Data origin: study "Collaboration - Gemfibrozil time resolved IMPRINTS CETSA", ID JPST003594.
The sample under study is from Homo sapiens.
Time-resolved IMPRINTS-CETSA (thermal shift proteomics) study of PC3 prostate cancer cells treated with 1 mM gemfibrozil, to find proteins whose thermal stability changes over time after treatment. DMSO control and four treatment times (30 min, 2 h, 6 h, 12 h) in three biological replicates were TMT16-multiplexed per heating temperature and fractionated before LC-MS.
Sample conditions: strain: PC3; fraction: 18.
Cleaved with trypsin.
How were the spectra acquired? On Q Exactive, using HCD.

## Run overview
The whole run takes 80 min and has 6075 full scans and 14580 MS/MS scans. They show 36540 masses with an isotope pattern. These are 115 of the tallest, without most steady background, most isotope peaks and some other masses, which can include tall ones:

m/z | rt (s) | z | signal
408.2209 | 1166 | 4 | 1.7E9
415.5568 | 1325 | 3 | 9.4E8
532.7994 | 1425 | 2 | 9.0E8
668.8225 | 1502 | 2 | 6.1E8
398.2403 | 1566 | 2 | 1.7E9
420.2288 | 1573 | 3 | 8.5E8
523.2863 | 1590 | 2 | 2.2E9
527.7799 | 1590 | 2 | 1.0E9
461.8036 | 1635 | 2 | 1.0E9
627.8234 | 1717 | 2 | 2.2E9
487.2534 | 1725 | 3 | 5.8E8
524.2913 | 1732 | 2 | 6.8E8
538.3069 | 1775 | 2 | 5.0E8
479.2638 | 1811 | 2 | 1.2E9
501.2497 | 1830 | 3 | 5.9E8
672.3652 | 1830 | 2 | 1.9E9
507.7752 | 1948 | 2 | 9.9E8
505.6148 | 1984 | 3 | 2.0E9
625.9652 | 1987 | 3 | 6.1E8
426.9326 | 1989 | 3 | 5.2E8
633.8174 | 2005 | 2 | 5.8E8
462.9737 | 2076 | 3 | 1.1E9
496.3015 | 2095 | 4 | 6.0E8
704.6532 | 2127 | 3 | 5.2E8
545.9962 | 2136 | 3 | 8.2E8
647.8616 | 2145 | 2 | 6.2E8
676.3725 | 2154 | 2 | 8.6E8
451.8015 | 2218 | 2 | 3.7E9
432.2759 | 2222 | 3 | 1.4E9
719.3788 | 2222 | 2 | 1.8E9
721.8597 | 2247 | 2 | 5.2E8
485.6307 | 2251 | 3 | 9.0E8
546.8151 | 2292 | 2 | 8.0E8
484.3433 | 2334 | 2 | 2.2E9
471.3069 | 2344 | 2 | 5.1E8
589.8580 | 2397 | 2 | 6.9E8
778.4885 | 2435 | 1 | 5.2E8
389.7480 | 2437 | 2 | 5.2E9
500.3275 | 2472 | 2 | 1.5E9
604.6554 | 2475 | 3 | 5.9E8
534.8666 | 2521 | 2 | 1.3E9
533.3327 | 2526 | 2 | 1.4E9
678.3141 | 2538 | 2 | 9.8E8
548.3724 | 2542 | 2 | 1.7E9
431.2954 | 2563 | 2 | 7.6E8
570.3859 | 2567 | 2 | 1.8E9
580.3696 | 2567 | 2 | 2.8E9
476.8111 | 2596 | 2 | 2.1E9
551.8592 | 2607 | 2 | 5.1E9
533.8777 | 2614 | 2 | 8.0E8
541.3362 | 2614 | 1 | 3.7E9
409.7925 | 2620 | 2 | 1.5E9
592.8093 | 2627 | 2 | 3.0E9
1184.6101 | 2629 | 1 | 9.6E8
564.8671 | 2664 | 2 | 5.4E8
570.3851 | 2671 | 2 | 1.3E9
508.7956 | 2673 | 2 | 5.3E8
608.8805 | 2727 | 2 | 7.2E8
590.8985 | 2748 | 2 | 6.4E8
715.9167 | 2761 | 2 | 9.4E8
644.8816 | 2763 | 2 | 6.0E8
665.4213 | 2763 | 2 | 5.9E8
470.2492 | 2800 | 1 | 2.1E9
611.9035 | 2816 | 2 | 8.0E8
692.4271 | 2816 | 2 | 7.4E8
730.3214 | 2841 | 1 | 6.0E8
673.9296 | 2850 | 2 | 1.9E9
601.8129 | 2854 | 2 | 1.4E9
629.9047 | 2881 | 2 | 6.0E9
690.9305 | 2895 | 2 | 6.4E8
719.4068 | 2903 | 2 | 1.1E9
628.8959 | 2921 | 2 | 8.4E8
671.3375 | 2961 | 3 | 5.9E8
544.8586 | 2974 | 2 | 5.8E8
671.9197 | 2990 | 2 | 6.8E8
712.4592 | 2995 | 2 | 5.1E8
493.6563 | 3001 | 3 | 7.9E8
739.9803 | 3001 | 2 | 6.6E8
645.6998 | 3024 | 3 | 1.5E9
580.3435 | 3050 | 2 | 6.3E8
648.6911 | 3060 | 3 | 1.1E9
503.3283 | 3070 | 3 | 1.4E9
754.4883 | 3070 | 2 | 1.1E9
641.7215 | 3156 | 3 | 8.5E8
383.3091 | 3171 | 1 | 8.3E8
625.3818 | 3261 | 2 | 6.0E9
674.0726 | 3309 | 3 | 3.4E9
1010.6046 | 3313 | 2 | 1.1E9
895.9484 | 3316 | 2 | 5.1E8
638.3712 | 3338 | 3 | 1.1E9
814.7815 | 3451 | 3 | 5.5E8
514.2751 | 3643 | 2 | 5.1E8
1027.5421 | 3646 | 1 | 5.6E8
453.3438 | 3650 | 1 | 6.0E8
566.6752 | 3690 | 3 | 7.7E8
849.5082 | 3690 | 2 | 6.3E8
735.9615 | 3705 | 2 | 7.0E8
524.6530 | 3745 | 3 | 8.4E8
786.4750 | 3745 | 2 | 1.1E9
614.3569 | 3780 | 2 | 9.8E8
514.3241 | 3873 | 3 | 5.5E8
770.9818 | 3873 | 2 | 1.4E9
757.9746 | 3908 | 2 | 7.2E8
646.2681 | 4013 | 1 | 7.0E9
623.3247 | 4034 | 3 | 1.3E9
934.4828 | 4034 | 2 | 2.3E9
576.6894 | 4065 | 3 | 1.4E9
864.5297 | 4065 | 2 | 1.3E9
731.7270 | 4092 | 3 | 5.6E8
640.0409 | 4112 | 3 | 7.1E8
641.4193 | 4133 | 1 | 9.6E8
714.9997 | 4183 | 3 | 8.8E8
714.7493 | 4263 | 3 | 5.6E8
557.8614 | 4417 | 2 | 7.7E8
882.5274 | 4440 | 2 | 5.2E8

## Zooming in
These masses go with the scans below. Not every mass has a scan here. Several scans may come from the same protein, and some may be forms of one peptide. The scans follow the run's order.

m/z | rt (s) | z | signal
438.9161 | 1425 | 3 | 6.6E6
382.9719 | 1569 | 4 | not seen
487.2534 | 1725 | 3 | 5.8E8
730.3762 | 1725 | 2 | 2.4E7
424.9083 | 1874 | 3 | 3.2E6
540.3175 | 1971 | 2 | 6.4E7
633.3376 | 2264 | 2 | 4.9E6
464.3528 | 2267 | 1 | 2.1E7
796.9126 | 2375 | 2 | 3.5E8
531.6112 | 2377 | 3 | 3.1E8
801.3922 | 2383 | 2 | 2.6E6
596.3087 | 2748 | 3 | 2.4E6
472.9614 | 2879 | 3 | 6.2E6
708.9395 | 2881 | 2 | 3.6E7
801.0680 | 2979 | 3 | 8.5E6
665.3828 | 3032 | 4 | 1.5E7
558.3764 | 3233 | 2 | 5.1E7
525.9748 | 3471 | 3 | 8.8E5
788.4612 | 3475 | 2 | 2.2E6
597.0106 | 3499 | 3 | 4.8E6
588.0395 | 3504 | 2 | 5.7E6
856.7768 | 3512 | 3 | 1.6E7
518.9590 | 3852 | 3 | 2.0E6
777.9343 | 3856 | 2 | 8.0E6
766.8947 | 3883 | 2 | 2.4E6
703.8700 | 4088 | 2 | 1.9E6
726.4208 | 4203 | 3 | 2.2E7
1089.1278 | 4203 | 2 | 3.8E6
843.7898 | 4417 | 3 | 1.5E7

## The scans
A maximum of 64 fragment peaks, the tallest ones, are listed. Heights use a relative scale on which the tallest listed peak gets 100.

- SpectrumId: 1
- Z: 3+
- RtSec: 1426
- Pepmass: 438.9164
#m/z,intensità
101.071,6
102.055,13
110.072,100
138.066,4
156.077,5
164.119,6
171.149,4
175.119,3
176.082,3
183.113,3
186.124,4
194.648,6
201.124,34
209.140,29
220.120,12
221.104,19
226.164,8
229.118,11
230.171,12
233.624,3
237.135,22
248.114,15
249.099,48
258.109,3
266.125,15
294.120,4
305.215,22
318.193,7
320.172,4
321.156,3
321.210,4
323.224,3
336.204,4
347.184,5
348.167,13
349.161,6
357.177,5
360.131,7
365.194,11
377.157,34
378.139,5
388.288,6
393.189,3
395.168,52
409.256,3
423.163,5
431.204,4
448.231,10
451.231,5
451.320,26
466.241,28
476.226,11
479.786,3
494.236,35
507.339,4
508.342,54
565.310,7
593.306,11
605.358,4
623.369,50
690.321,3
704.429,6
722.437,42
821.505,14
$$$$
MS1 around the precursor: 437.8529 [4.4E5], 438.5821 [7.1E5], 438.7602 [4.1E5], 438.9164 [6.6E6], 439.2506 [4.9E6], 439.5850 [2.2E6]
Candidate: VEQHVVDGK[TMTpro]
Confidence in the match: 99%
Source protein: RNA-splicing ligase RtcB homolog (RTCB, Q9Y3I0)
Peak annotations: imm(H) = 110.072; y2+ = 508.342; int(EQH) = 395.168; y3+ = 623.369; y4+ = 722.437; b4+ = 494.236; a2+ = 201.124; int(EQH-H2O) = 377.157; int(HV-CO) = 209.140; a4+ = 466.241; y1+ = 451.320; int(HV) = 237.135; cleaved tag = 305.215; int(QH) = 266.125; y5+ = 821.505; imm(E) = 102.055; b4-H2O+ = 476.226; b5+ = 593.306; int(QHV) = 365.194; b2+ = 229.118; y1++ = 226.164; a5+ = 565.310; imm(Q) = 101.071; y4-H2O+ = 704.429; b3+ = 357.177; int(HVVD) = 451.231; y3-H2O+ = 605.358; int(HVV) = 336.204; y6++ = 479.786; int(EQ) = 258.109

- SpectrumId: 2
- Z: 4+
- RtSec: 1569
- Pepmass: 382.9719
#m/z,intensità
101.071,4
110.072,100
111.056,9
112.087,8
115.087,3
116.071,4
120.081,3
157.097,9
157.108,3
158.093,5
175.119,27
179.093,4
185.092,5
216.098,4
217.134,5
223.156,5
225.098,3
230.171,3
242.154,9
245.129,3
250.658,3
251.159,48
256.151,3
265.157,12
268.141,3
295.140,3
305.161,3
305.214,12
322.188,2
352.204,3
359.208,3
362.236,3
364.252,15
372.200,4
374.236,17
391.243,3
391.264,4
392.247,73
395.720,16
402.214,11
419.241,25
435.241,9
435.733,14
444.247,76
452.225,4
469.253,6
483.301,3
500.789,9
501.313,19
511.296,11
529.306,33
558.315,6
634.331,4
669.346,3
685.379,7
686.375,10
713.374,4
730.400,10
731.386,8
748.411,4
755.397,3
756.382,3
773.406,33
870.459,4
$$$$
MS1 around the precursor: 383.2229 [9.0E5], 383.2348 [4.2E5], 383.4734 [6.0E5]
Candidate: [TMTpro]-SHLPSQRPFR
Confidence in the match: 99%
Source protein: 5'-nucleotidase domain-containing protein 1 (NT5DC1, Q5TFE4)
Peak annotations: imm(H) = 110.072; y7++ = 444.247; b1+ = 392.247; y6-NH3+ = 773.406; b2+ = 529.306; y1+ = 175.119; y3+ = 419.241; a2+ = 501.313; y6++ = 395.720; a1+ = 364.252; y7-NH3++ = 435.733; cleaved tag = 305.214; b2++ = 265.157; b2-H2O+ = 511.296; y3-NH3+ = 402.214; y5-NH3+ = 686.375; y8++ = 500.789; int(PS-CO) = 157.097; y7-H2O++ = 435.241; imm(R-NH3) = 112.087; b6-NH3++ = 469.253; y4-NH3+ = 558.315; y1-NH3+ = 158.093; int(PF-CO) = 217.134; int(PS) = 185.092; int(SQ) = 216.098; int(SQR) = 372.200; imm(Q) = 101.071; y7-NH3+ = 870.459; int(PSQRPF) = 713.374; int(PF) = 245.129; y5++ = 352.204; y2-NH3+ = 305.161; imm(F) = 120.081; b2-H2O++ = 256.151; y1-H2O+ = 157.108; y2+ = 322.188

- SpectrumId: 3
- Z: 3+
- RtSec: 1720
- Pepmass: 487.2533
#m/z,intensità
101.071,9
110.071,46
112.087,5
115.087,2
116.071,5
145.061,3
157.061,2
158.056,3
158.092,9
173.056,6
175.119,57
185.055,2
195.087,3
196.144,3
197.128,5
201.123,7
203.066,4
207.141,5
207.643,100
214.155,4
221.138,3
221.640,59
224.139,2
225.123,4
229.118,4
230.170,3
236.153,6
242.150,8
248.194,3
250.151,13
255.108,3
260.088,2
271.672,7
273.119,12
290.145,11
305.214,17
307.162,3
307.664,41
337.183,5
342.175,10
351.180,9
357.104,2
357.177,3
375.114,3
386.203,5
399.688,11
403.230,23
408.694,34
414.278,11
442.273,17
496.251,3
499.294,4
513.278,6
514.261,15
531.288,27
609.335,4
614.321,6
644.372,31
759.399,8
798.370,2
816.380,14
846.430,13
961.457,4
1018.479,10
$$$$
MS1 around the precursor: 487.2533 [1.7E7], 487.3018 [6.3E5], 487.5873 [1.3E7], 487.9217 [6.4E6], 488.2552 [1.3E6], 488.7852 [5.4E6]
Candidate: [TMTpro]-HGDSDLQLDR
Confidence in the match: 99%
Source protein: Tubulin beta chain (TUBB, P07437)
Peak annotations: b1++ = 221.640; y1+ = 175.119; imm(H) = 110.071; b3++ = 307.664; b5++ = 408.694; y5+ = 644.372; y4+ = 531.288; y3+ = 403.230; b1+ = 442.273; cleaved tag = 305.214; y4-NH3+ = 514.261; b5+ = 816.380; b2++ = 250.151; y7+ = 846.430; y2-NH3+ = 273.119; b5-H2O++ = 399.688; a1+ = 414.278; y2+ = 290.145; b4-H2O++ = 342.175; y9+ = 1018.479; b4++ = 351.180; y1-NH3+ = 158.092; imm(Q) = 101.071; int(LQ) = 242.150; y6+ = 759.399; int(DL-CO) = 201.123; y4-H2O+ = 513.278; b3+ = 614.321; int(GD) = 173.056; imm(R-NH3) = 112.087; y3-NH3+ = 386.203; b2+ = 499.294; int(DS) = 203.066; int(LQ-CO) = 214.155; y8+ = 961.457; int(DL) = 229.118; int(DLQ) = 357.177; int(GDSD) = 375.114; int(GD-CO) = 145.061; b5-H2O+ = 798.370; int(DS-H2O) = 185.055; int(GDS) = 260.088

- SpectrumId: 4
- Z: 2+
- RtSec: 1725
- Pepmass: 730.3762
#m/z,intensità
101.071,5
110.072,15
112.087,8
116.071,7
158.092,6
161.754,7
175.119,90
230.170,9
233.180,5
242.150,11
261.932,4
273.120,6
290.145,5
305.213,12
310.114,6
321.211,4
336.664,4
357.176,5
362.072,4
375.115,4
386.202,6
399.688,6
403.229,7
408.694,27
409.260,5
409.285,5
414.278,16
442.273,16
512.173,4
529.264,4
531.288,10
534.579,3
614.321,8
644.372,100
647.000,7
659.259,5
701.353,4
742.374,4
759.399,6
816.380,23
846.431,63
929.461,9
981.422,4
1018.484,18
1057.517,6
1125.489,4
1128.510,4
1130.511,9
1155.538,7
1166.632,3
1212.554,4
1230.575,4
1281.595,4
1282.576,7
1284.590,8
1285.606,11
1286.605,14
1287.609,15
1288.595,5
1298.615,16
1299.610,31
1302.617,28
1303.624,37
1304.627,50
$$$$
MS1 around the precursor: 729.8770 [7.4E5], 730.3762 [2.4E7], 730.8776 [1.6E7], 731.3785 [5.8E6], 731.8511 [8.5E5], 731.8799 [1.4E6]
The same neutral mass as scan 3, in a different charge state and at about the same time. Recurring here: scan 3's y1+, y2+, y3+, y4+, y5+, y6+, y7+ and y9+.
Candidate: [TMTpro]-HGDSDLQLDR
Confidence in the match: 99%
Source protein: Tubulin beta chain (TUBB, P07437)
Peak annotations: y5+ = 644.372; y1+ = 175.119; y7+ = 846.431; b5++ = 408.694; b5+ = 816.380; y9+ = 1018.484; b1+ = 442.273; a1+ = 414.278; imm(H) = 110.072; cleaved tag = 305.213; int(LQ) = 242.150; y4+ = 531.288; b6+ = 929.461; b3+ = 614.321; imm(R-NH3) = 112.087; y3+ = 403.229; y3-NH3+ = 386.202; b5-H2O++ = 399.688; y2-NH3+ = 273.120; b7+ = 1057.517; y1-NH3+ = 158.092; y6+ = 759.399; int(DLQ) = 357.176; imm(Q) = 101.071; y2+ = 290.145; b7++ = 529.264; int(GDSD) = 375.115; b4+ = 701.353; y6-NH3+ = 742.374

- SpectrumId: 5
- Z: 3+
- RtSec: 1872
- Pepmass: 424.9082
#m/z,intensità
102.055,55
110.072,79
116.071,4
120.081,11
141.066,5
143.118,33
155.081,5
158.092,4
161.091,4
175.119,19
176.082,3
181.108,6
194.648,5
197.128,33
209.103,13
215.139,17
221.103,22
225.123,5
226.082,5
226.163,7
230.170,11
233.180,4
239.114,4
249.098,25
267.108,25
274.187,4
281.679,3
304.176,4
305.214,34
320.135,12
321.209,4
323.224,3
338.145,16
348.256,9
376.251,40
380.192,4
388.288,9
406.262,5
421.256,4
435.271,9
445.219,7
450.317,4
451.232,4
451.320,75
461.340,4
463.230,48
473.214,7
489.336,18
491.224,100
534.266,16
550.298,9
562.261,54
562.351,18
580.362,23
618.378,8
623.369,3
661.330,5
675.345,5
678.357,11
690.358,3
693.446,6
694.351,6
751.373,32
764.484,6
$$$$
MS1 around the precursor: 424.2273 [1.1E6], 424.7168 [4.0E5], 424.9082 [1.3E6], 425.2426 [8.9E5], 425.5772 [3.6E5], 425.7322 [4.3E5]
Candidate: ELEHALEK[TMTpro]
Confidence in the match: 98%
Source protein: Porphobilinogen deaminase (HMBS, P08397)
Peak annotations: b4-H2O+ = 491.224; imm(H) = 110.072; y1+ = 451.320; a1+ = 102.055; b5-H2O+ = 562.261; cleaved tag = 305.214; int(EH-H2O) = 249.098; int(EH) = 267.108; y2+ = 580.362; y2-H2O+ = 562.351; a2+ = 215.139; int(EHA) = 338.145; int(HA) = 209.103; int(EHA-H2O) = 320.135; y1++ = 226.163; y3+ = 693.446; int(HA-CO) = 181.108; y4+ = 764.484; b6-H2O+ = 675.345; b2-H2O+ = 225.123; int(EH-CO) = 239.114; int(LEHA) = 451.232; int(LEH) = 380.192; y2-H2O++ = 281.679

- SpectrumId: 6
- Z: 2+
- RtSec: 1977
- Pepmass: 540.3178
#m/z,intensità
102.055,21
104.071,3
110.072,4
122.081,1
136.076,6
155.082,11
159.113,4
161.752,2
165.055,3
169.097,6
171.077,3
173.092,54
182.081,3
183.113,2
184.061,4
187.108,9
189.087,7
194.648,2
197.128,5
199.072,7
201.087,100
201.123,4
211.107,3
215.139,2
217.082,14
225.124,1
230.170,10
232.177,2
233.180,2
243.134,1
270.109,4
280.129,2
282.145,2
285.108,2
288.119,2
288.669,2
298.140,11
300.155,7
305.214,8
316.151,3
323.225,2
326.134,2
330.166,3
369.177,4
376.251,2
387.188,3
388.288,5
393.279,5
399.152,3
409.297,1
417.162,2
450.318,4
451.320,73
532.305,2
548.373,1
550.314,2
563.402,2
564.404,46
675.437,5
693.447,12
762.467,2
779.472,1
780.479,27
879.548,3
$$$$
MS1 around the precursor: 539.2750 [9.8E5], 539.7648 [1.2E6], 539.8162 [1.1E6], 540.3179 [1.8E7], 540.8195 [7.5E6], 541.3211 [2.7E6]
Candidate: AEVSELK[TMTpro]
Confidence in the match: 98%
Source protein: Isoform 2 of Tropomyosin alpha-4 chain (TPM4, P67936-2) (or a close relative)
Peak annotations: b2+ = 201.087; y1+ = 451.320; a2+ = 173.092; y2+ = 564.404; y4+ = 780.479; imm(E) = 102.055; int(SE) = 217.082; y3+ = 693.447; int(EVS-H2O) = 298.140; int(VS) = 187.108; cleaved tag = 305.214; b3+ = 300.155; int(SE-CO) = 189.087; int(SE-H2O) = 199.072; int(VS-H2O) = 169.097; y3-H2O+ = 675.437; int(VS-CO) = 159.113; b4-H2O+ = 369.177; int(EVS) = 316.151; y5+ = 879.548; b4+ = 387.188; int(SEL) = 330.166; int(EL-CO) = 215.139; y4-H2O+ = 762.467; b3-H2O+ = 282.145; int(EL-H2O) = 225.124; int(EL) = 243.134

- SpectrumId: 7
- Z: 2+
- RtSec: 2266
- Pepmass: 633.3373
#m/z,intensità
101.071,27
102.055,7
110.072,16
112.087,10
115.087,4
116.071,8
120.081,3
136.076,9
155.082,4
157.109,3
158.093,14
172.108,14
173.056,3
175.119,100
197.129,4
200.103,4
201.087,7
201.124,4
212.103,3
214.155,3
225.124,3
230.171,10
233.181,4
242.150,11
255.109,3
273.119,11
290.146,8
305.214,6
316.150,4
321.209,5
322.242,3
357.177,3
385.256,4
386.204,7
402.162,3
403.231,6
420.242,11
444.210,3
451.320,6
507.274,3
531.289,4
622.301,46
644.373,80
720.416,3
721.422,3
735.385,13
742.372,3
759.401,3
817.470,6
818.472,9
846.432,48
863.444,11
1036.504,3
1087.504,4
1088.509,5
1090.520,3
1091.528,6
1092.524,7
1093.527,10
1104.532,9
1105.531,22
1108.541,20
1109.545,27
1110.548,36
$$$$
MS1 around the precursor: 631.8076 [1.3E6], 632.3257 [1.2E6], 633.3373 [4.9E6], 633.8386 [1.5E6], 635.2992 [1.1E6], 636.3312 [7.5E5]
Relative to scan 4, this peptide measures about 194.08 Da lighter. Shared peaks include that scan's y1+, y2+, y3+, y4+, y5+, y6+ and y7+. Shifted by that mass: that scan's b3+ to 420.242 (b1+ here), b4+ to 507.274 (b2+ here), b5+ to 622.301 (b3+ here), b6+ to 735.385 (b4+ here), b7+ to 863.444 (b5+ here).
Candidate: [TMTpro]-DSDLQLDR
Confidence in the match: 99%
Source protein: Tubulin beta chain (TUBB, P07437)
Peak annotations: y1+ = 175.119; y5+ = 644.373; y7+ = 846.432; b3+ = 622.301; imm(Q) = 101.071; y1-NH3+ = 158.093; b4+ = 735.385; y2-NH3+ = 273.119; b5+ = 863.444; b1+ = 420.242; int(LQ) = 242.150; imm(R-NH3) = 112.087; y2+ = 290.146; y3-NH3+ = 386.204; cleaved tag = 305.214; y3+ = 403.231; y4+ = 531.289; int(SDL) = 316.150; int(LQ-CO) = 214.155; y6+ = 759.401; y1-H2O+ = 157.109; b2+ = 507.274; int(DLQ) = 357.177; y6-NH3+ = 742.372; int(SDLQ) = 444.210

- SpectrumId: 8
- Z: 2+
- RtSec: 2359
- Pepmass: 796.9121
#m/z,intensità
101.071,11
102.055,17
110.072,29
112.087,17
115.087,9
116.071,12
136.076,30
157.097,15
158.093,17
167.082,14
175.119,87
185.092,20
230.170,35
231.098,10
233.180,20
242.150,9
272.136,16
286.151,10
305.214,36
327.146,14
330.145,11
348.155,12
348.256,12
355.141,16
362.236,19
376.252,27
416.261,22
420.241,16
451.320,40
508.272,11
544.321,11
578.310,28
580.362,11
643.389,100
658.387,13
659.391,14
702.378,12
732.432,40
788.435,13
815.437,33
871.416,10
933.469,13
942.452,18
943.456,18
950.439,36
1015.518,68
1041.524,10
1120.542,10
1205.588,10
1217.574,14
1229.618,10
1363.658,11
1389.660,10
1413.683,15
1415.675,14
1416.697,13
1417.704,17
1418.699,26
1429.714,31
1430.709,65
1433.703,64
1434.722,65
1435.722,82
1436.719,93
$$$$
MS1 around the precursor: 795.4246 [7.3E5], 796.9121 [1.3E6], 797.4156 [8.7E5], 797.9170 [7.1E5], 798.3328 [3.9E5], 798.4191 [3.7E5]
Candidate: [TMTpro]-ASDAEGDVAALNR
Confidence in the match: 99%
Source protein: Isoform 2 of Tropomyosin alpha-4 chain (TPM4, P67936-2)
Peak annotations: y6+ = 643.389; y1+ = 175.119; y10+ = 1015.518; b7+ = 950.439; cleaved tag = 305.214; y8+ = 815.437; b3+ = 578.310; b1+ = 376.252; b12+ = 1418.699; imm(R-NH3) = 112.087; y1-NH3+ = 158.093; imm(E) = 102.055; y2-NH3+ = 272.136; y12+ = 1217.574; a1+ = 348.256; y5+ = 544.321; b9+ = 1120.542; int(VAA) = 242.150

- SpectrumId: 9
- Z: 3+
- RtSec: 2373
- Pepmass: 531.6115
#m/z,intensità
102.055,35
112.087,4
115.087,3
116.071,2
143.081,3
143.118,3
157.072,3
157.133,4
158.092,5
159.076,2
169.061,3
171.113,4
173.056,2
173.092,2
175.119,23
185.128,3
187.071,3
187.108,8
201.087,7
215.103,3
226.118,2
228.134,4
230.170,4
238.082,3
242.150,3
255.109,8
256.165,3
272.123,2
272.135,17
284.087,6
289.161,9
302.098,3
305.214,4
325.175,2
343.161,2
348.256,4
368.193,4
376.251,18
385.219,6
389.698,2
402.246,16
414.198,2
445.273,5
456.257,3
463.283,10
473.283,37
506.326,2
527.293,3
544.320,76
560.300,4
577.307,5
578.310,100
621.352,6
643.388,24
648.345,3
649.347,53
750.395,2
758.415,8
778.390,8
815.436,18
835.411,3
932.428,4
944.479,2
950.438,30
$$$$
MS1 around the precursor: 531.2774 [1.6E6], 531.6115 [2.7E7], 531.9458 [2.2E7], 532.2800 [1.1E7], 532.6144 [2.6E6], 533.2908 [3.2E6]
Same neutral mass as scan 8, in a different charge state and at about the same time. The peaks in common include scan 8's b1+, b3+, b7+, y1+, y5+, y6+ and y8+.
Candidate: [TMTpro]-ASDAEGDVAALNR
Confidence in the match: 99%
Source protein: Isoform 2 of Tropomyosin alpha-4 chain (TPM4, P67936-2)
Peak annotations: b3+ = 578.310; y5+ = 544.320; b4+ = 649.347; y4+ = 473.283; imm(E) = 102.055; b7+ = 950.438; y6+ = 643.388; y1+ = 175.119; b1+ = 376.251; y8+ = 815.436; y2-NH3+ = 272.135; y3+ = 402.246; b2+ = 463.283; y2+ = 289.161; y7+ = 758.415; int(DV-CO) = 187.108; b5+ = 778.390; int(AE) = 201.087; a4+ = 621.352; y3-NH3+ = 385.219; int(EGD-H2O) = 284.087; b2-H2O+ = 445.273; y1-NH3+ = 158.092; cleaved tag = 305.214; int(AL-CO) = 157.133; int(LN) = 228.134; a1+ = 348.256; int(VA) = 171.113; b7-H2O+ = 932.428; b3-H2O+ = 560.300; imm(R-NH3) = 112.087; int(VA-CO) = 143.118; int(AA-CO) = 115.087; y4-NH3+ = 456.257; y5-NH3+ = 527.293; b6+ = 835.411; int(VAA) = 242.150; int(AAL) = 256.165; int(DA) = 187.071; int(AL) = 185.128; int(EGD) = 302.098; int(AA) = 143.081; int(DV) = 215.103; y9+ = 944.479; int(GDV) = 272.123; a5+ = 750.395; int(GD) = 173.056; int(AE-CO) = 173.092; int(GDVA) = 343.161; int(DA-CO) = 159.076

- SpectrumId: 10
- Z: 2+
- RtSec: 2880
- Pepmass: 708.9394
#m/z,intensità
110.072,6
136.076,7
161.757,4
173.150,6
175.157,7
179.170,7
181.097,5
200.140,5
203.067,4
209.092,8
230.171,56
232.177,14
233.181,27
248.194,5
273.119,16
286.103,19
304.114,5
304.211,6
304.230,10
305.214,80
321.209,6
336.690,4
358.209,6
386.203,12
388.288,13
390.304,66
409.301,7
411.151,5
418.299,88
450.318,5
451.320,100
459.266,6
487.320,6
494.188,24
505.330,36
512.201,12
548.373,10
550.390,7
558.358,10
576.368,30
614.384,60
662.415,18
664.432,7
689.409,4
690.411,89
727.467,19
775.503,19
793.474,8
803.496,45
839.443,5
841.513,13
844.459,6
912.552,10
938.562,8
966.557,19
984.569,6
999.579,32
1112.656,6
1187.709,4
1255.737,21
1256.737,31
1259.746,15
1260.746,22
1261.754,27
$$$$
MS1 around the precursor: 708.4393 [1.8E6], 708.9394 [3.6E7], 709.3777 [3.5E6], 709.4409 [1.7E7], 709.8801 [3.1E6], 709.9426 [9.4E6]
Candidate: [TMTpro]-ISANLYK[TMTpro]
Confidence in the match: 99%
Source protein: Cullin-4B (CUL4B, Q13620)
Peak annotations: y1+ = 451.320; b4+ = 690.411; b1+ = 418.299; cleaved tag = 305.214; a1+ = 390.304; y2+ = 614.384; b5+ = 803.496; b2+ = 505.330; y6+ = 999.579; b3+ = 576.368; y3+ = 727.467; b6+ = 966.557; a5+ = 775.503; a4+ = 662.415; int(SAN) = 273.119; y4+ = 841.513; int(SANL) = 386.203; a3+ = 548.373; y5+ = 912.552; b3-H2O+ = 558.358; a6+ = 938.562; imm(Y) = 136.076; b2-H2O+ = 487.320

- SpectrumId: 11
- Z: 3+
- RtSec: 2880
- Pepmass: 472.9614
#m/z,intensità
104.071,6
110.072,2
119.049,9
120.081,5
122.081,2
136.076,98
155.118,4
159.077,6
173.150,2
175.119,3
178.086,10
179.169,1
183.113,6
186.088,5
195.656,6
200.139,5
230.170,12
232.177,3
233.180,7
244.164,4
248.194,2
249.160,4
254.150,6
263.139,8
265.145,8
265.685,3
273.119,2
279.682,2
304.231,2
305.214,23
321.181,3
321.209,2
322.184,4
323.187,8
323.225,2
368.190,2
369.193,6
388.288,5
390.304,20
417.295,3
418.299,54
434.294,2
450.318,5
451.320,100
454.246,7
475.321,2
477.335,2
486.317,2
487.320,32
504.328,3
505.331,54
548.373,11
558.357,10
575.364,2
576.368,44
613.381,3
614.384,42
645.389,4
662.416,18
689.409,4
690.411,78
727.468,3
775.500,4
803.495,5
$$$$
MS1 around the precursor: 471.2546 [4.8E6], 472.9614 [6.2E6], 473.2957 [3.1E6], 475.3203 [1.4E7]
Same neutral mass as scan 10, in a different charge state and at about the same time. Shared peaks include scan 10's b1+, b2+, b3+, b4+, b5+, y1+, y2+ and y3+.
Candidate: [TMTpro]-ISANLYK[TMTpro]
Confidence in the match: 98%
Source protein: Cullin-4B (CUL4B, Q13620)
Peak annotations: y1+ = 451.320; imm(Y) = 136.076; b4+ = 690.411; b1+ = 418.299; b2+ = 505.331; b3+ = 576.368; y2+ = 614.384; b2-H2O+ = 487.320; cleaved tag = 305.214; a1+ = 390.304; a4+ = 662.416; a3+ = 548.373; b3-H2O+ = 558.357; int(SA) = 159.077; b5+ = 803.495; int(AN) = 186.088; a5+ = 775.500; y3+ = 727.468; a2+ = 477.335; y1-NH3+ = 434.294; int(SAN) = 273.119

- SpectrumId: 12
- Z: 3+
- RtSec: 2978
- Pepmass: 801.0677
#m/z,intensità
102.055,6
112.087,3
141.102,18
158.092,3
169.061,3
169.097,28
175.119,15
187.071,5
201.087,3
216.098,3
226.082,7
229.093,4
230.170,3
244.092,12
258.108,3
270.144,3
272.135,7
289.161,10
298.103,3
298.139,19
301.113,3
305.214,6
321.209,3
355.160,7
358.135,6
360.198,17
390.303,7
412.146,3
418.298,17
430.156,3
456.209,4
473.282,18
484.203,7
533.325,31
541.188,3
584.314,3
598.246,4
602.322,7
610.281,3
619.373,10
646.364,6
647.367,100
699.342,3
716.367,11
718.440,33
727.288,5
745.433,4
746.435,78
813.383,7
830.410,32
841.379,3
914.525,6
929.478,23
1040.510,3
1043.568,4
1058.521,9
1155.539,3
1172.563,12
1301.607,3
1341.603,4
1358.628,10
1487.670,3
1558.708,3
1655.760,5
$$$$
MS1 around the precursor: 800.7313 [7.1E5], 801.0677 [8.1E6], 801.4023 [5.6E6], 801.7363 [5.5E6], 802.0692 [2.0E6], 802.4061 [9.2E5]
Candidate: [TMTpro]-IN[Deamidated]NVPAEGENEVNNELANR
Confidence in the match: 95%
Source protein: CYFIP-related Rac1 interactor B (CYRIB, Q9NUQ9)
Peak annotations: b3+ = 647.367; b4+ = 746.435; a4+ = 718.440; y7+ = 830.410; b2+ = 533.325; int(PA) = 169.097; y8+ = 929.478; int(PAE) = 298.139; y4+ = 473.282; int(PA-CO) = 141.102; b1+ = 418.298; y3+ = 360.198; y1+ = 175.119; y10+ = 1172.563; int(EN) = 244.092; y6+ = 716.367; y2+ = 289.161; a3+ = 619.373; y12+ = 1358.628; y9+ = 1058.521; y7-NH3+ = 813.383; int(EN-H2O) = 226.082; int(PAEGE) = 484.203; int(PAEG) = 355.160; a1+ = 390.303; y5+ = 602.322; y2-NH3+ = 272.135; imm(E) = 102.055; int(NNE) = 358.135; b6+ = 914.525; cleaved tag = 305.214; int(EG) = 187.071; y15+ = 1655.760; b7+ = 1043.568; int(PAEGEN) = 598.246; int(NN) = 229.093; y12-NH3+ = 1341.603; int(EGEN) = 430.156; int(EN-CO) = 216.098; y9-H2O+ = 1040.510; y13+ = 1487.670; y10-NH3+ = 1155.539; y1-NH3+ = 158.092; y14+ = 1558.708; y6-NH3+ = 699.342; int(AE) = 201.087; y5-H2O+ = 584.314; imm(R-NH3) = 112.087; int(AEG) = 258.108; int(GEN) = 301.113; y11+ = 1301.607; int(EG-H2O) = 169.061

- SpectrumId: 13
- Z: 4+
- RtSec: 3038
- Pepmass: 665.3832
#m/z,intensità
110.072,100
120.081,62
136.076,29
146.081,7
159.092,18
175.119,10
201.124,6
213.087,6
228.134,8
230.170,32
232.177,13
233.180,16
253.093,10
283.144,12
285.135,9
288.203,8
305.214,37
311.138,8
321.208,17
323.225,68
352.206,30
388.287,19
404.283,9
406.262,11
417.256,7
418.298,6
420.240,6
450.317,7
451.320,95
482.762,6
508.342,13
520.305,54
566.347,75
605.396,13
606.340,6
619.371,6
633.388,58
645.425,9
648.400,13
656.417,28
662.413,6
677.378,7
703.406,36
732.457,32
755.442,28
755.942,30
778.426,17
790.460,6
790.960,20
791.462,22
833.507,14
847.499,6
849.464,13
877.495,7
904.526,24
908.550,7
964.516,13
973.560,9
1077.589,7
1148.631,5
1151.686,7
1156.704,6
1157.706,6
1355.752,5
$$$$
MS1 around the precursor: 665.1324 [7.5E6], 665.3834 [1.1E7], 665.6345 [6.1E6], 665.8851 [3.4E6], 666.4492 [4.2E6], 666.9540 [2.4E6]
Candidate: no peptide assigned

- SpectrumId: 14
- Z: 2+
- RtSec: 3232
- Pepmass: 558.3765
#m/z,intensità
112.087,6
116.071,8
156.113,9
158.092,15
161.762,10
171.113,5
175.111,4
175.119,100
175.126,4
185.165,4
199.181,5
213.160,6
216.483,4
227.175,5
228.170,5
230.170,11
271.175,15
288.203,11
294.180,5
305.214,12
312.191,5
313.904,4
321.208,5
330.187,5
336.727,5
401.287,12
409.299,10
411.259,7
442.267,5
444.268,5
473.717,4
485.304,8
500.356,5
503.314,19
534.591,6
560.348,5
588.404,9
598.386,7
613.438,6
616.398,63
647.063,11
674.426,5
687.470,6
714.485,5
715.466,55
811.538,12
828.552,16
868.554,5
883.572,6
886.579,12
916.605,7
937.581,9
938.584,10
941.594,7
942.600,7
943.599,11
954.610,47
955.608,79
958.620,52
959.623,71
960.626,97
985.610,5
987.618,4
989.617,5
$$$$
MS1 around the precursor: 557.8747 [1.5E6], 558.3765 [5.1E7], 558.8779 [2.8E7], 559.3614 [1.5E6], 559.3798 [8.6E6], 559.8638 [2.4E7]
Candidate: [TMTpro]-PTLVILR
Confidence in the match: 99%
Source protein: Actin-related protein 2/3 complex subunit 1B (ARPC1B, O15143) (or a close relative)
Peak annotations: y1+ = 175.119; b3+ = 616.398; b4+ = 715.466; b2+ = 503.314; b5+ = 828.552; y1-NH3+ = 158.092; y2-NH3+ = 271.175; cleaved tag = 305.214; y3+ = 401.287; y2+ = 288.203; a3+ = 588.404; b2-H2O+ = 485.304; b3-H2O+ = 598.386; imm(R-NH3) = 112.087; a4+ = 687.470; y5+ = 613.438; y4+ = 500.356; y6+ = 714.485

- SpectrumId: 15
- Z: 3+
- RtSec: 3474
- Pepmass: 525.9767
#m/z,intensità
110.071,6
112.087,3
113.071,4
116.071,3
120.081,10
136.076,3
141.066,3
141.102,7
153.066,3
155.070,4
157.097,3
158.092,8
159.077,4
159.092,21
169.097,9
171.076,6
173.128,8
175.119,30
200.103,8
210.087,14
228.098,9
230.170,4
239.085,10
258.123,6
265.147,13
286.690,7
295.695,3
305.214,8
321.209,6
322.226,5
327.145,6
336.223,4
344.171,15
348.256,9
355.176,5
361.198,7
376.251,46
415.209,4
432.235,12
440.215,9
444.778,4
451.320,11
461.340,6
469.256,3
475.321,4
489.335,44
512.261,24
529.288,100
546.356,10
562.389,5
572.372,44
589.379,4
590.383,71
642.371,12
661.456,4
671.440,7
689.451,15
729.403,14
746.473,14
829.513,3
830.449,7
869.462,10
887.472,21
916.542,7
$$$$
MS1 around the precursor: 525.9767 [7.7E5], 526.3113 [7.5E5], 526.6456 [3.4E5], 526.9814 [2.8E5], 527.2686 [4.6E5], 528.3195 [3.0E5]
Candidate: [TMTpro]-ALTVGTSIPAWR
Confidence in the match: 99%
Source protein: Protein FAM171A2 (FAM171A2, A8MVW0)
Peak annotations: y4+ = 529.288; b3+ = 590.383; b1+ = 376.251; b2+ = 489.335; b3-H2O+ = 572.372; y1+ = 175.119; y4-NH3+ = 512.261; y8+ = 887.472; imm(W) = 159.092; y2-NH3+ = 344.171; b4+ = 689.451; y6+ = 729.403; b5+ = 746.473; y4++ = 265.147; y3+ = 432.235; y5+ = 642.371; y8-H2O+ = 869.462; int(PA) = 169.097; a1+ = 348.256; cleaved tag = 305.214; y1-NH3+ = 158.092; y7+ = 830.449; y2+ = 361.198; int(PA-CO) = 141.102; b7-H2O+ = 916.542; b4-H2O+ = 671.440; a2+ = 461.340; int(AW) = 258.123; a3+ = 562.389; int(PAW) = 355.176; y3-NH3+ = 415.209; a4+ = 661.456; int(GT) = 159.077; int(VG) = 157.097; int(GT-H2O) = 141.066; b6-H2O+ = 829.513; imm(R-NH3) = 112.087

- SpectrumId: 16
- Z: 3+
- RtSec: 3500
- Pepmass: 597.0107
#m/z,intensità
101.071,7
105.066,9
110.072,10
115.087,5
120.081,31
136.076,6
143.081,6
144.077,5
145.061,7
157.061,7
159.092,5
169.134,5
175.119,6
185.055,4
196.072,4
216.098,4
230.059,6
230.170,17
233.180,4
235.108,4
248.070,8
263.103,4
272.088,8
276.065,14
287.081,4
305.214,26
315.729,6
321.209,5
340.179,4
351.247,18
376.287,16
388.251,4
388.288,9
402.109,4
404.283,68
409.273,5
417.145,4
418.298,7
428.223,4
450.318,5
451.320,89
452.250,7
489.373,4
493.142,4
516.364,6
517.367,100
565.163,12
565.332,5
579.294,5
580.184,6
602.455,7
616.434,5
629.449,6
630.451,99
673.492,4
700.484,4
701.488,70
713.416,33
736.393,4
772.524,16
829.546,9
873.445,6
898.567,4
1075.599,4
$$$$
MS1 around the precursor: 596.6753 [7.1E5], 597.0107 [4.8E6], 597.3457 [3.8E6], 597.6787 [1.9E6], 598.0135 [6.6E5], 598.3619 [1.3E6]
Candidate: [TMTpro]-VLLAAGSC[Carbamidomethyl]DFK[TMTpro]
Confidence in the match: 99%
Source protein: Actin-related protein 2/3 complex subunit 1B (ARPC1B, O15143) (or a close relative)
Peak annotations: b2+ = 517.367; b3+ = 630.451; y1+ = 451.320; b4+ = 701.488; b1+ = 404.283; y3+ = 713.416; imm(F) = 120.081; cleaved tag = 305.214; a1+ = 376.287; b5+ = 772.524; int(C[Carbamidomethyl]D) = 276.065; b6+ = 829.546; int(SC[Carbamidomethyl]) = 248.070; a3+ = 602.455; int(GS) = 145.061; int(AA) = 143.081; y4+ = 873.445; int(SC[Carbamidomethyl]-H2O) = 230.059; int(AA-CO) = 115.087; int(DF-CO) = 235.108; y4-H2O++ = 428.223; b7-H2O+ = 898.567; int(AGS) = 216.098; int(DF) = 263.103; a2+ = 489.373; a4+ = 673.492

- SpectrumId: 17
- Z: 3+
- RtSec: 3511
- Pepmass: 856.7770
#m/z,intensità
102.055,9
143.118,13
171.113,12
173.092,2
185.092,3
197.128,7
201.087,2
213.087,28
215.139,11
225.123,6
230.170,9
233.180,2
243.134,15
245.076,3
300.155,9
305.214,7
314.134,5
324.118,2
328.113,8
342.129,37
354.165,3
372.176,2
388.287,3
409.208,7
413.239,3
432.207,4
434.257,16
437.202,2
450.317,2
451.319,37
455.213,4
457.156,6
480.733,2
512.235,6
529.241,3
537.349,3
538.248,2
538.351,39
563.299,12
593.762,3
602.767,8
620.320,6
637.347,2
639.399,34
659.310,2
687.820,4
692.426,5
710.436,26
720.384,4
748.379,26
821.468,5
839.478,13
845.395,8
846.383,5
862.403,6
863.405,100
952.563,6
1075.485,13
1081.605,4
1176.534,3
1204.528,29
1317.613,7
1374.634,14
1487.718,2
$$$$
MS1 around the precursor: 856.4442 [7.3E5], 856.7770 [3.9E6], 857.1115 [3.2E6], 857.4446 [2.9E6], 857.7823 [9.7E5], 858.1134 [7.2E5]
Candidate: [TMTpro]-EEGQDPDEIGIELEATSK[TMTpro]
Confidence in the match: 99%
Source protein: Scaffold attachment factor B2 (SAFB2, Q14151)
Peak annotations: b5+ = 863.405; y2+ = 538.351; int(PDE) = 342.129; y1+ = 451.319; y3+ = 639.399; b8+ = 1204.528; int(DP) = 213.087; b4+ = 748.379; y4+ = 710.436; b1+ = 434.257; int(EI) = 243.134; b10+ = 1374.634; b7+ = 1075.485; y5+ = 839.478; int(IG-CO) = 143.118; b2+ = 563.299; int(IG) = 171.113; int(EI-CO) = 215.139; int(EIG) = 300.155; imm(E) = 102.055; b5-H2O+ = 845.395; int(DPD) = 328.113; b9+ = 1317.613; cleaved tag = 305.214; int(DPDE) = 457.156; int(EI-H2O) = 225.123; b3+ = 620.320; y6+ = 952.563; int(PDEIG) = 512.235; y5-H2O+ = 821.468; b5-NH3+ = 846.383; y4-H2O+ = 692.426; a4+ = 720.384; y7+ = 1081.605; int(PDEI) = 455.213; int(DP-CO) = 185.092; int(EIGI) = 413.239; a8+ = 1176.534; int(DE) = 245.076; int(ELE-H2O) = 354.165; b11+ = 1487.718; int(PDE-H2O) = 324.118; int(ELE) = 372.176; int(EA) = 201.087; int(AT) = 173.092

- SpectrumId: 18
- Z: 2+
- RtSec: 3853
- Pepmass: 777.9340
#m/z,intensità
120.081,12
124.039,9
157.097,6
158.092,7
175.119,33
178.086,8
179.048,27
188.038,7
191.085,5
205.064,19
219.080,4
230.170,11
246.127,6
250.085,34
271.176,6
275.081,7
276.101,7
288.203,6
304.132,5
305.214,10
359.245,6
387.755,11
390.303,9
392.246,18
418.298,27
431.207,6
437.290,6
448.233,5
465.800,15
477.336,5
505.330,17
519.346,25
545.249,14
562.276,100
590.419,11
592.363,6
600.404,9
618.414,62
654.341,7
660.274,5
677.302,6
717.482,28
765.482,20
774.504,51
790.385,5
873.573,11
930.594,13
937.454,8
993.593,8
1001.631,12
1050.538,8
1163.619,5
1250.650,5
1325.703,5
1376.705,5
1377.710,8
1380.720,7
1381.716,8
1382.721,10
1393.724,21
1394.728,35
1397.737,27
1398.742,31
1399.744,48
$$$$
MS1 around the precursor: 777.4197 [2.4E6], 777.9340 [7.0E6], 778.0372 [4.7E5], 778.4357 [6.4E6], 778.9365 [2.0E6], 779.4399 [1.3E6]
Candidate: [TMTpro]-SLLFLDNC[Carbamidomethyl]LR
Confidence in the match: 99%
Source protein: Queuine tRNA-ribosyltransferase accessory subunit 2 (QTRT2, Q9H974)
Peak annotations: y4+ = 562.276; b3+ = 618.414; y1+ = 175.119; b4+ = 765.482; b1+ = 392.246; b2+ = 505.330; y4-NH3+ = 545.249; imm(F) = 120.081; a3+ = 590.419; cleaved tag = 305.214; b3-H2O+ = 600.404; y8+ = 1050.538; b6+ = 993.593; y7+ = 937.454; y1-NH3+ = 158.092; y3-NH3+ = 431.207; y2+ = 288.203; y5+ = 677.302; y2-NH3+ = 271.176; b8-NH3+ = 1250.650; a2+ = 477.336; y3+ = 448.233; y9+ = 1163.619; y5-NH3+ = 660.274; y6+ = 790.385

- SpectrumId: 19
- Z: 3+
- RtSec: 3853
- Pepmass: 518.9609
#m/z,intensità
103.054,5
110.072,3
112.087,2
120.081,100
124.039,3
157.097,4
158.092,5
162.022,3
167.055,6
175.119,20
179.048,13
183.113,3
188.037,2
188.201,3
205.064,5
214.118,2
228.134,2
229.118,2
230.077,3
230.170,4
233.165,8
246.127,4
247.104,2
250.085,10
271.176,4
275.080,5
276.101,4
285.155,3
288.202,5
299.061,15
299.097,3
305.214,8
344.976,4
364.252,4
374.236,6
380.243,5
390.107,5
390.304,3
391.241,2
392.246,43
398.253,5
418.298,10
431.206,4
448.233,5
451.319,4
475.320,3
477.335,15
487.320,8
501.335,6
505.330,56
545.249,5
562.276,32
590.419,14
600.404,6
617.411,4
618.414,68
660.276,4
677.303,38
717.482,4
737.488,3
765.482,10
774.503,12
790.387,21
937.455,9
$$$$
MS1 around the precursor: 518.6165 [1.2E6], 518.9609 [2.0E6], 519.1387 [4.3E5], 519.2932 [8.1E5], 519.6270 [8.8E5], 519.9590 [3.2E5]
The same neutral mass as scan 18, in a different charge state and at about the same time. The peaks in common include that scan's b4+, y1+, y2+, y3+, y4+, y5+, y6+ and y7+.
Candidate: [TMTpro]-SLLFLDNC[Carbamidomethyl]LR
Confidence in the match: 99%
Source protein: Queuine tRNA-ribosyltransferase accessory subunit 2 (QTRT2, Q9H974)
Peak annotations: imm(F) = 120.081; b3+ = 618.414; b2+ = 505.330; b1+ = 392.246; y5+ = 677.303; y4+ = 562.276; y6+ = 790.387; y1+ = 175.119; a2+ = 477.335; a3+ = 590.419; b4+ = 765.482; y7+ = 937.455; cleaved tag = 305.214; b2-H2O+ = 487.320; b3-H2O+ = 600.404; y1-NH3+ = 158.092; y4-NH3+ = 545.249; y3+ = 448.233; y2+ = 288.202; int(NC[Carbamidomethyl]) = 275.080; int(DNC[Carbamidomethyl]) = 390.107; a1+ = 364.252; y3-NH3+ = 431.206; y2-NH3+ = 271.176; y5-NH3+ = 660.276; a4+ = 737.488; int(DN) = 230.077; imm(R-NH3) = 112.087; int(LD) = 229.118

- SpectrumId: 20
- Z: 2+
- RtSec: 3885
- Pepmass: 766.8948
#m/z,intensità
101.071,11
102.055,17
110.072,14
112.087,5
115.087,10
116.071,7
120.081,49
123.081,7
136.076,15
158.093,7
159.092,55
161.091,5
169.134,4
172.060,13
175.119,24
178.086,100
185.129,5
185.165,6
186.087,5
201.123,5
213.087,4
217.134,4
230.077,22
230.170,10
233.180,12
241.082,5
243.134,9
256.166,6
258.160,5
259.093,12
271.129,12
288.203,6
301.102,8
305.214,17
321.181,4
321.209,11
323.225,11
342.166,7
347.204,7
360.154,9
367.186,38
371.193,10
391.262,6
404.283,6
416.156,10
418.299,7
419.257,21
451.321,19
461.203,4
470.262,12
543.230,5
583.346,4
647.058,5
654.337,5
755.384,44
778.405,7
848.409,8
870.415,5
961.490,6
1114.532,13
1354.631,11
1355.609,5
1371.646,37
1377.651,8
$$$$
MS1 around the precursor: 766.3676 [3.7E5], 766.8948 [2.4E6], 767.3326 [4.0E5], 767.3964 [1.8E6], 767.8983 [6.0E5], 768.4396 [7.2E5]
Candidate: [TMTpro]-NPFDTFFGQR
Confidence in the match: 80%
Source protein: DnaJ homolog subfamily B member 1 (DNAJB1, P25685), if the peptide is right
Peak annotations: imm(F) = 120.081; y6+ = 755.384; y1+ = 175.119; b1+ = 419.257; cleaved tag = 305.214; y9+ = 1114.532; imm(Q) = 101.071; int(PFD) = 360.154; y1-NH3+ = 158.093; b4+ = 778.405; a1+ = 391.262; imm(R-NH3) = 112.087; y7+ = 870.415; y5+ = 654.337; int(PFDT) = 461.203

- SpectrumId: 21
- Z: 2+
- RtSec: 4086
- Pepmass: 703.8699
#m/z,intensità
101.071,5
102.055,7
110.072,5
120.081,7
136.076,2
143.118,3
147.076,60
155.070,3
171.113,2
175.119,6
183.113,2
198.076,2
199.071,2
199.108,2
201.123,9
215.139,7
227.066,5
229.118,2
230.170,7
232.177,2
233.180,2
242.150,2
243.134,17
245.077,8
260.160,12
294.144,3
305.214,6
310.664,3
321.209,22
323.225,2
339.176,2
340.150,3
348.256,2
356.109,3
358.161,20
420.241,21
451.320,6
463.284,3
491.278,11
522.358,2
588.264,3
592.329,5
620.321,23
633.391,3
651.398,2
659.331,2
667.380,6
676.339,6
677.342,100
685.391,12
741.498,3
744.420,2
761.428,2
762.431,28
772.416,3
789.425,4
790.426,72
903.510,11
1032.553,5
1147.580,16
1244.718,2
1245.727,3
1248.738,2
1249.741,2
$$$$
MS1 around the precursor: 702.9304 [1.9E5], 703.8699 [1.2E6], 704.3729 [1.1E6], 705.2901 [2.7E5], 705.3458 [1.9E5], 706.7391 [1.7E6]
Candidate: [TMTpro]-DAEGILEDLQ
Confidence in the match: 99%
Source protein: CYFIP-related Rac1 interactor B (CYRIB, Q9NUQ9)
Peak annotations: b4+ = 677.342; b5+ = 790.426; y1+ = 147.076; a5+ = 762.431; b3+ = 620.321; b1+ = 420.241; y3-NH3+ = 358.161; y2-NH3+ = 243.134; b8+ = 1147.580; y2+ = 260.160; b6+ = 903.510; b2+ = 491.278; int(DL-CO) = 201.123; int(ED) = 245.077; imm(E) = 102.055; cleaved tag = 305.214; a3+ = 592.329; b7+ = 1032.553; imm(Q) = 101.071; int(ED-H2O) = 227.066; int(GI-CO) = 143.118; a2+ = 463.284; b5-H2O+ = 772.416; int(DL) = 229.118; b4-H2O+ = 659.331; y2-H2O+ = 242.150; int(GI) = 171.113

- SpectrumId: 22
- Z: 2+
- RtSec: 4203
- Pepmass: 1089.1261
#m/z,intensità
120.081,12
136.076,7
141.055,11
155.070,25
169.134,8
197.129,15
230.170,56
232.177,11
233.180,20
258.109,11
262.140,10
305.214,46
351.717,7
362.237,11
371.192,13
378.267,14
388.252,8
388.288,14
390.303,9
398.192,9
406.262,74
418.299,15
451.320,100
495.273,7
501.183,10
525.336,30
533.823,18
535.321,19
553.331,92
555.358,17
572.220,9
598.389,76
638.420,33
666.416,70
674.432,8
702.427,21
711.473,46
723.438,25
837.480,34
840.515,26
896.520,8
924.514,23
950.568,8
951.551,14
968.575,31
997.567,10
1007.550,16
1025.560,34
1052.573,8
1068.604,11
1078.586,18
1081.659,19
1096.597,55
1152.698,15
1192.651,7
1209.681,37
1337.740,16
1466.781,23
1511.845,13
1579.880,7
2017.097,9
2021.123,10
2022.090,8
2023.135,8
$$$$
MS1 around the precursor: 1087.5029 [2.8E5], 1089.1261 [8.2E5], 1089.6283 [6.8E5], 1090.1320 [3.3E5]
Candidate: [TMTpro]-TFIGNSTAIQELFK[TMTpro]
Confidence in the match: 99%
Source protein: Tubulin beta chain (TUBB, P07437) (or a close relative)
Peak annotations: y1+ = 451.320; b2+ = 553.331; y2+ = 598.389; b1+ = 406.262; b3+ = 666.416; b8+ = 1096.597; y3+ = 711.473; cleaved tag = 305.214; b9+ = 1209.681; b7+ = 1025.560; b5+ = 837.480; a3+ = 638.420; y5+ = 968.575; a2+ = 525.336; y4+ = 840.515; b4+ = 723.438; b6+ = 924.514; b11+ = 1466.781; y6+ = 1081.659; b2-H2O+ = 535.321; b8-H2O+ = 1078.586; b7-H2O+ = 1007.550; b10+ = 1337.740; y7+ = 1152.698; y5-NH3+ = 951.551; a1+ = 378.267; int(IQE) = 371.192; y11+ = 1511.845; imm(F) = 120.081; int(QE) = 258.109; a8+ = 1068.604; a7+ = 997.567; a6+ = 896.520; y5-H2O+ = 950.568; b9-NH3+ = 1192.651; b12+ = 1579.880

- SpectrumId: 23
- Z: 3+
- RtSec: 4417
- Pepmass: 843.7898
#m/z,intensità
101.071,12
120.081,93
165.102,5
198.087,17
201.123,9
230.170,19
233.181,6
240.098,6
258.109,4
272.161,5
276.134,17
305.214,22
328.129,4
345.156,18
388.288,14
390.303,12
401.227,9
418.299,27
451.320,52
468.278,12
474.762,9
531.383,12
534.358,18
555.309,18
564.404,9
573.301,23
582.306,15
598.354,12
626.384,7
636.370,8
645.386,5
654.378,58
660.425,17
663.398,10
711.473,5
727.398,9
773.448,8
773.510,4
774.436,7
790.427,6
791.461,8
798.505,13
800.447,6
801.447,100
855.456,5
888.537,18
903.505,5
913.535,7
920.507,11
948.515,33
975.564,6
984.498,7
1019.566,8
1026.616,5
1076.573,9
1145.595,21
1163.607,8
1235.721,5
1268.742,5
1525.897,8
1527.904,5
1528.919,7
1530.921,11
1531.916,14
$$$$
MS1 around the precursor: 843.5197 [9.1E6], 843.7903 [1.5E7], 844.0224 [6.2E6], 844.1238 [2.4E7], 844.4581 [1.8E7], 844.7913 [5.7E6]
Candidate: [TMTpro]-YSVFFQSLAVVEQEM[Oxidation]K[TMTpro]
Confidence in the match: 99%
Source protein: 26S proteasome non-ATPase regulatory subunit 6 (PSMD6, Q15008)
Peak annotations: b4+ = 801.447; imm(F) = 120.081; b3+ = 654.378; y1+ = 451.320; b5+ = 948.515; cleaved tag = 305.214; b7-H2O+ = 1145.595; b2+ = 555.309; y2-CH4SO+ = 534.358; int(FQ) = 276.134; b1+ = 468.278; imm(Q) = 101.071; y2+ = 598.354; y5-CH4SO+ = 920.507; y3-CH4SO+ = 663.398; b6+ = 1076.573; int(SL) = 201.123; y3+ = 727.398; b7+ = 1163.607; a4+ = 773.448; y4-CH4SO+ = 791.461; y6-CH4SO+ = 1019.566; b3-H2O+ = 636.370; a3+ = 626.384; y5+ = 984.498; int(EQ-H2O) = 240.098; int(SLA) = 272.161; y4+ = 855.456; int(EQ) = 258.109
Looks chimeric with: [TMTpro]-LLELDSFLK[TMTpro], 2+, precursor 843.52. Ions: b2+ = 531.383; y2+ = 564.404; b3+ = 660.425; y3+ = 711.473; b4+ = 773.510; y4+ = 798.505; b5+ = 888.537; y5+ = 913.535; b6+ = 975.564; y6+ = 1026.616; b8+ = 1235.721; y8+ = 1268.742

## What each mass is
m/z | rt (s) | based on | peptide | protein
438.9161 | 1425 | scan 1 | VEQHVVDGK[TMTpro] | RTCB
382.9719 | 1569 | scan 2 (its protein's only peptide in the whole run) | [TMTpro]-SHLPSQRPFR | NT5DC1 (rests on one peptide)
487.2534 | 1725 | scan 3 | [TMTpro]-HGDSDLQLDR | TUBB
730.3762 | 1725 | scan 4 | [TMTpro]-HGDSDLQLDR | TUBB
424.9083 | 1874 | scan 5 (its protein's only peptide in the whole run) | ELEHALEK[TMTpro] | HMBS (rests on one peptide)
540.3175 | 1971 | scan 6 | AEVSELK[TMTpro] | TPM4 (or a close relative)
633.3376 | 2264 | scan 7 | [TMTpro]-DSDLQLDR | TUBB
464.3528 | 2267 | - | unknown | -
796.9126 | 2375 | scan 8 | [TMTpro]-ASDAEGDVAALNR | TPM4
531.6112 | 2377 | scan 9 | [TMTpro]-ASDAEGDVAALNR | TPM4
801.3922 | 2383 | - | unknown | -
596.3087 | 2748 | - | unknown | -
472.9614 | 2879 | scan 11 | [TMTpro]-ISANLYK[TMTpro] | CUL4B
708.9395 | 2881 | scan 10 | [TMTpro]-ISANLYK[TMTpro] | CUL4B
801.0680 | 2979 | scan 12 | [TMTpro]-IN[Deamidated]NVPAEGENEVNNELANR | CYRIB
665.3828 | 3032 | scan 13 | unknown | -
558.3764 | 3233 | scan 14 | [TMTpro]-PTLVILR | ARPC1B (or a close relative)
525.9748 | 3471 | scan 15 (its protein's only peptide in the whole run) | [TMTpro]-ALTVGTSIPAWR | FAM171A2 (rests on one peptide)
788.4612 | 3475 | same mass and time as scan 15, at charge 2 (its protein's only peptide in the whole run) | [TMTpro]-ALTVGTSIPAWR | FAM171A2 (rests on one peptide)
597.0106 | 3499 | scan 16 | [TMTpro]-VLLAAGSC[Carbamidomethyl]DFK[TMTpro] | ARPC1B (or a close relative)
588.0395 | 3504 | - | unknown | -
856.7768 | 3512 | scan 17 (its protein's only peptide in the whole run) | [TMTpro]-EEGQDPDEIGIELEATSK[TMTpro] | SAFB2 (rests on one peptide)
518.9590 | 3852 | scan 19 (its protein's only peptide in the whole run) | [TMTpro]-SLLFLDNC[Carbamidomethyl]LR | QTRT2 (rests on one peptide)
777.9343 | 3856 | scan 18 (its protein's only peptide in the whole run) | [TMTpro]-SLLFLDNC[Carbamidomethyl]LR | QTRT2 (rests on one peptide)
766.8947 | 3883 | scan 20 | [TMTpro]-NPFDTFFGQR (uncertain) | DNAJB1, if the peptide is right
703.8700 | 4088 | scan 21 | [TMTpro]-DAEGILEDLQ | CYRIB
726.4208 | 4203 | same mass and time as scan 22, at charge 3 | [TMTpro]-TFIGNSTAIQELFK[TMTpro] | TUBB (or a close relative)
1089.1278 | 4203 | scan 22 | [TMTpro]-TFIGNSTAIQELFK[TMTpro] | TUBB (or a close relative)
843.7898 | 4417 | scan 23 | [TMTpro]-YSVFFQSLAVVEQEM[Oxidation]K[TMTpro] | PSMD6

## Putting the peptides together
- Scans 3, 4, 7 and 22: 3 peptides of Tubulin beta chain (TUBB, P07437). These scans cover residues 37-46 and 366-379 of its 444 residues. 1 of the peptides could also come from a close relative.
- Scans 6, 8 and 9: 2 peptides of Isoform 2 of Tropomyosin alpha-4 chain (TPM4, P67936-2). These scans cover residues 78-90 and 183-189 of its 284 residues. 1 of the peptides could also come from a close relative.
- Scans 12 and 21: 2 peptides of CYFIP-related Rac1 interactor B (CYRIB, Q9NUQ9). These scans cover residues 45-54 and 168-186 of its 324 residues.
- Scans 14 and 16: 2 peptides of Actin-related protein 2/3 complex subunit 1B (ARPC1B, O15143). These scans cover residues 88-94 and 155-165 of its 372 residues. Each could also come from a close relative.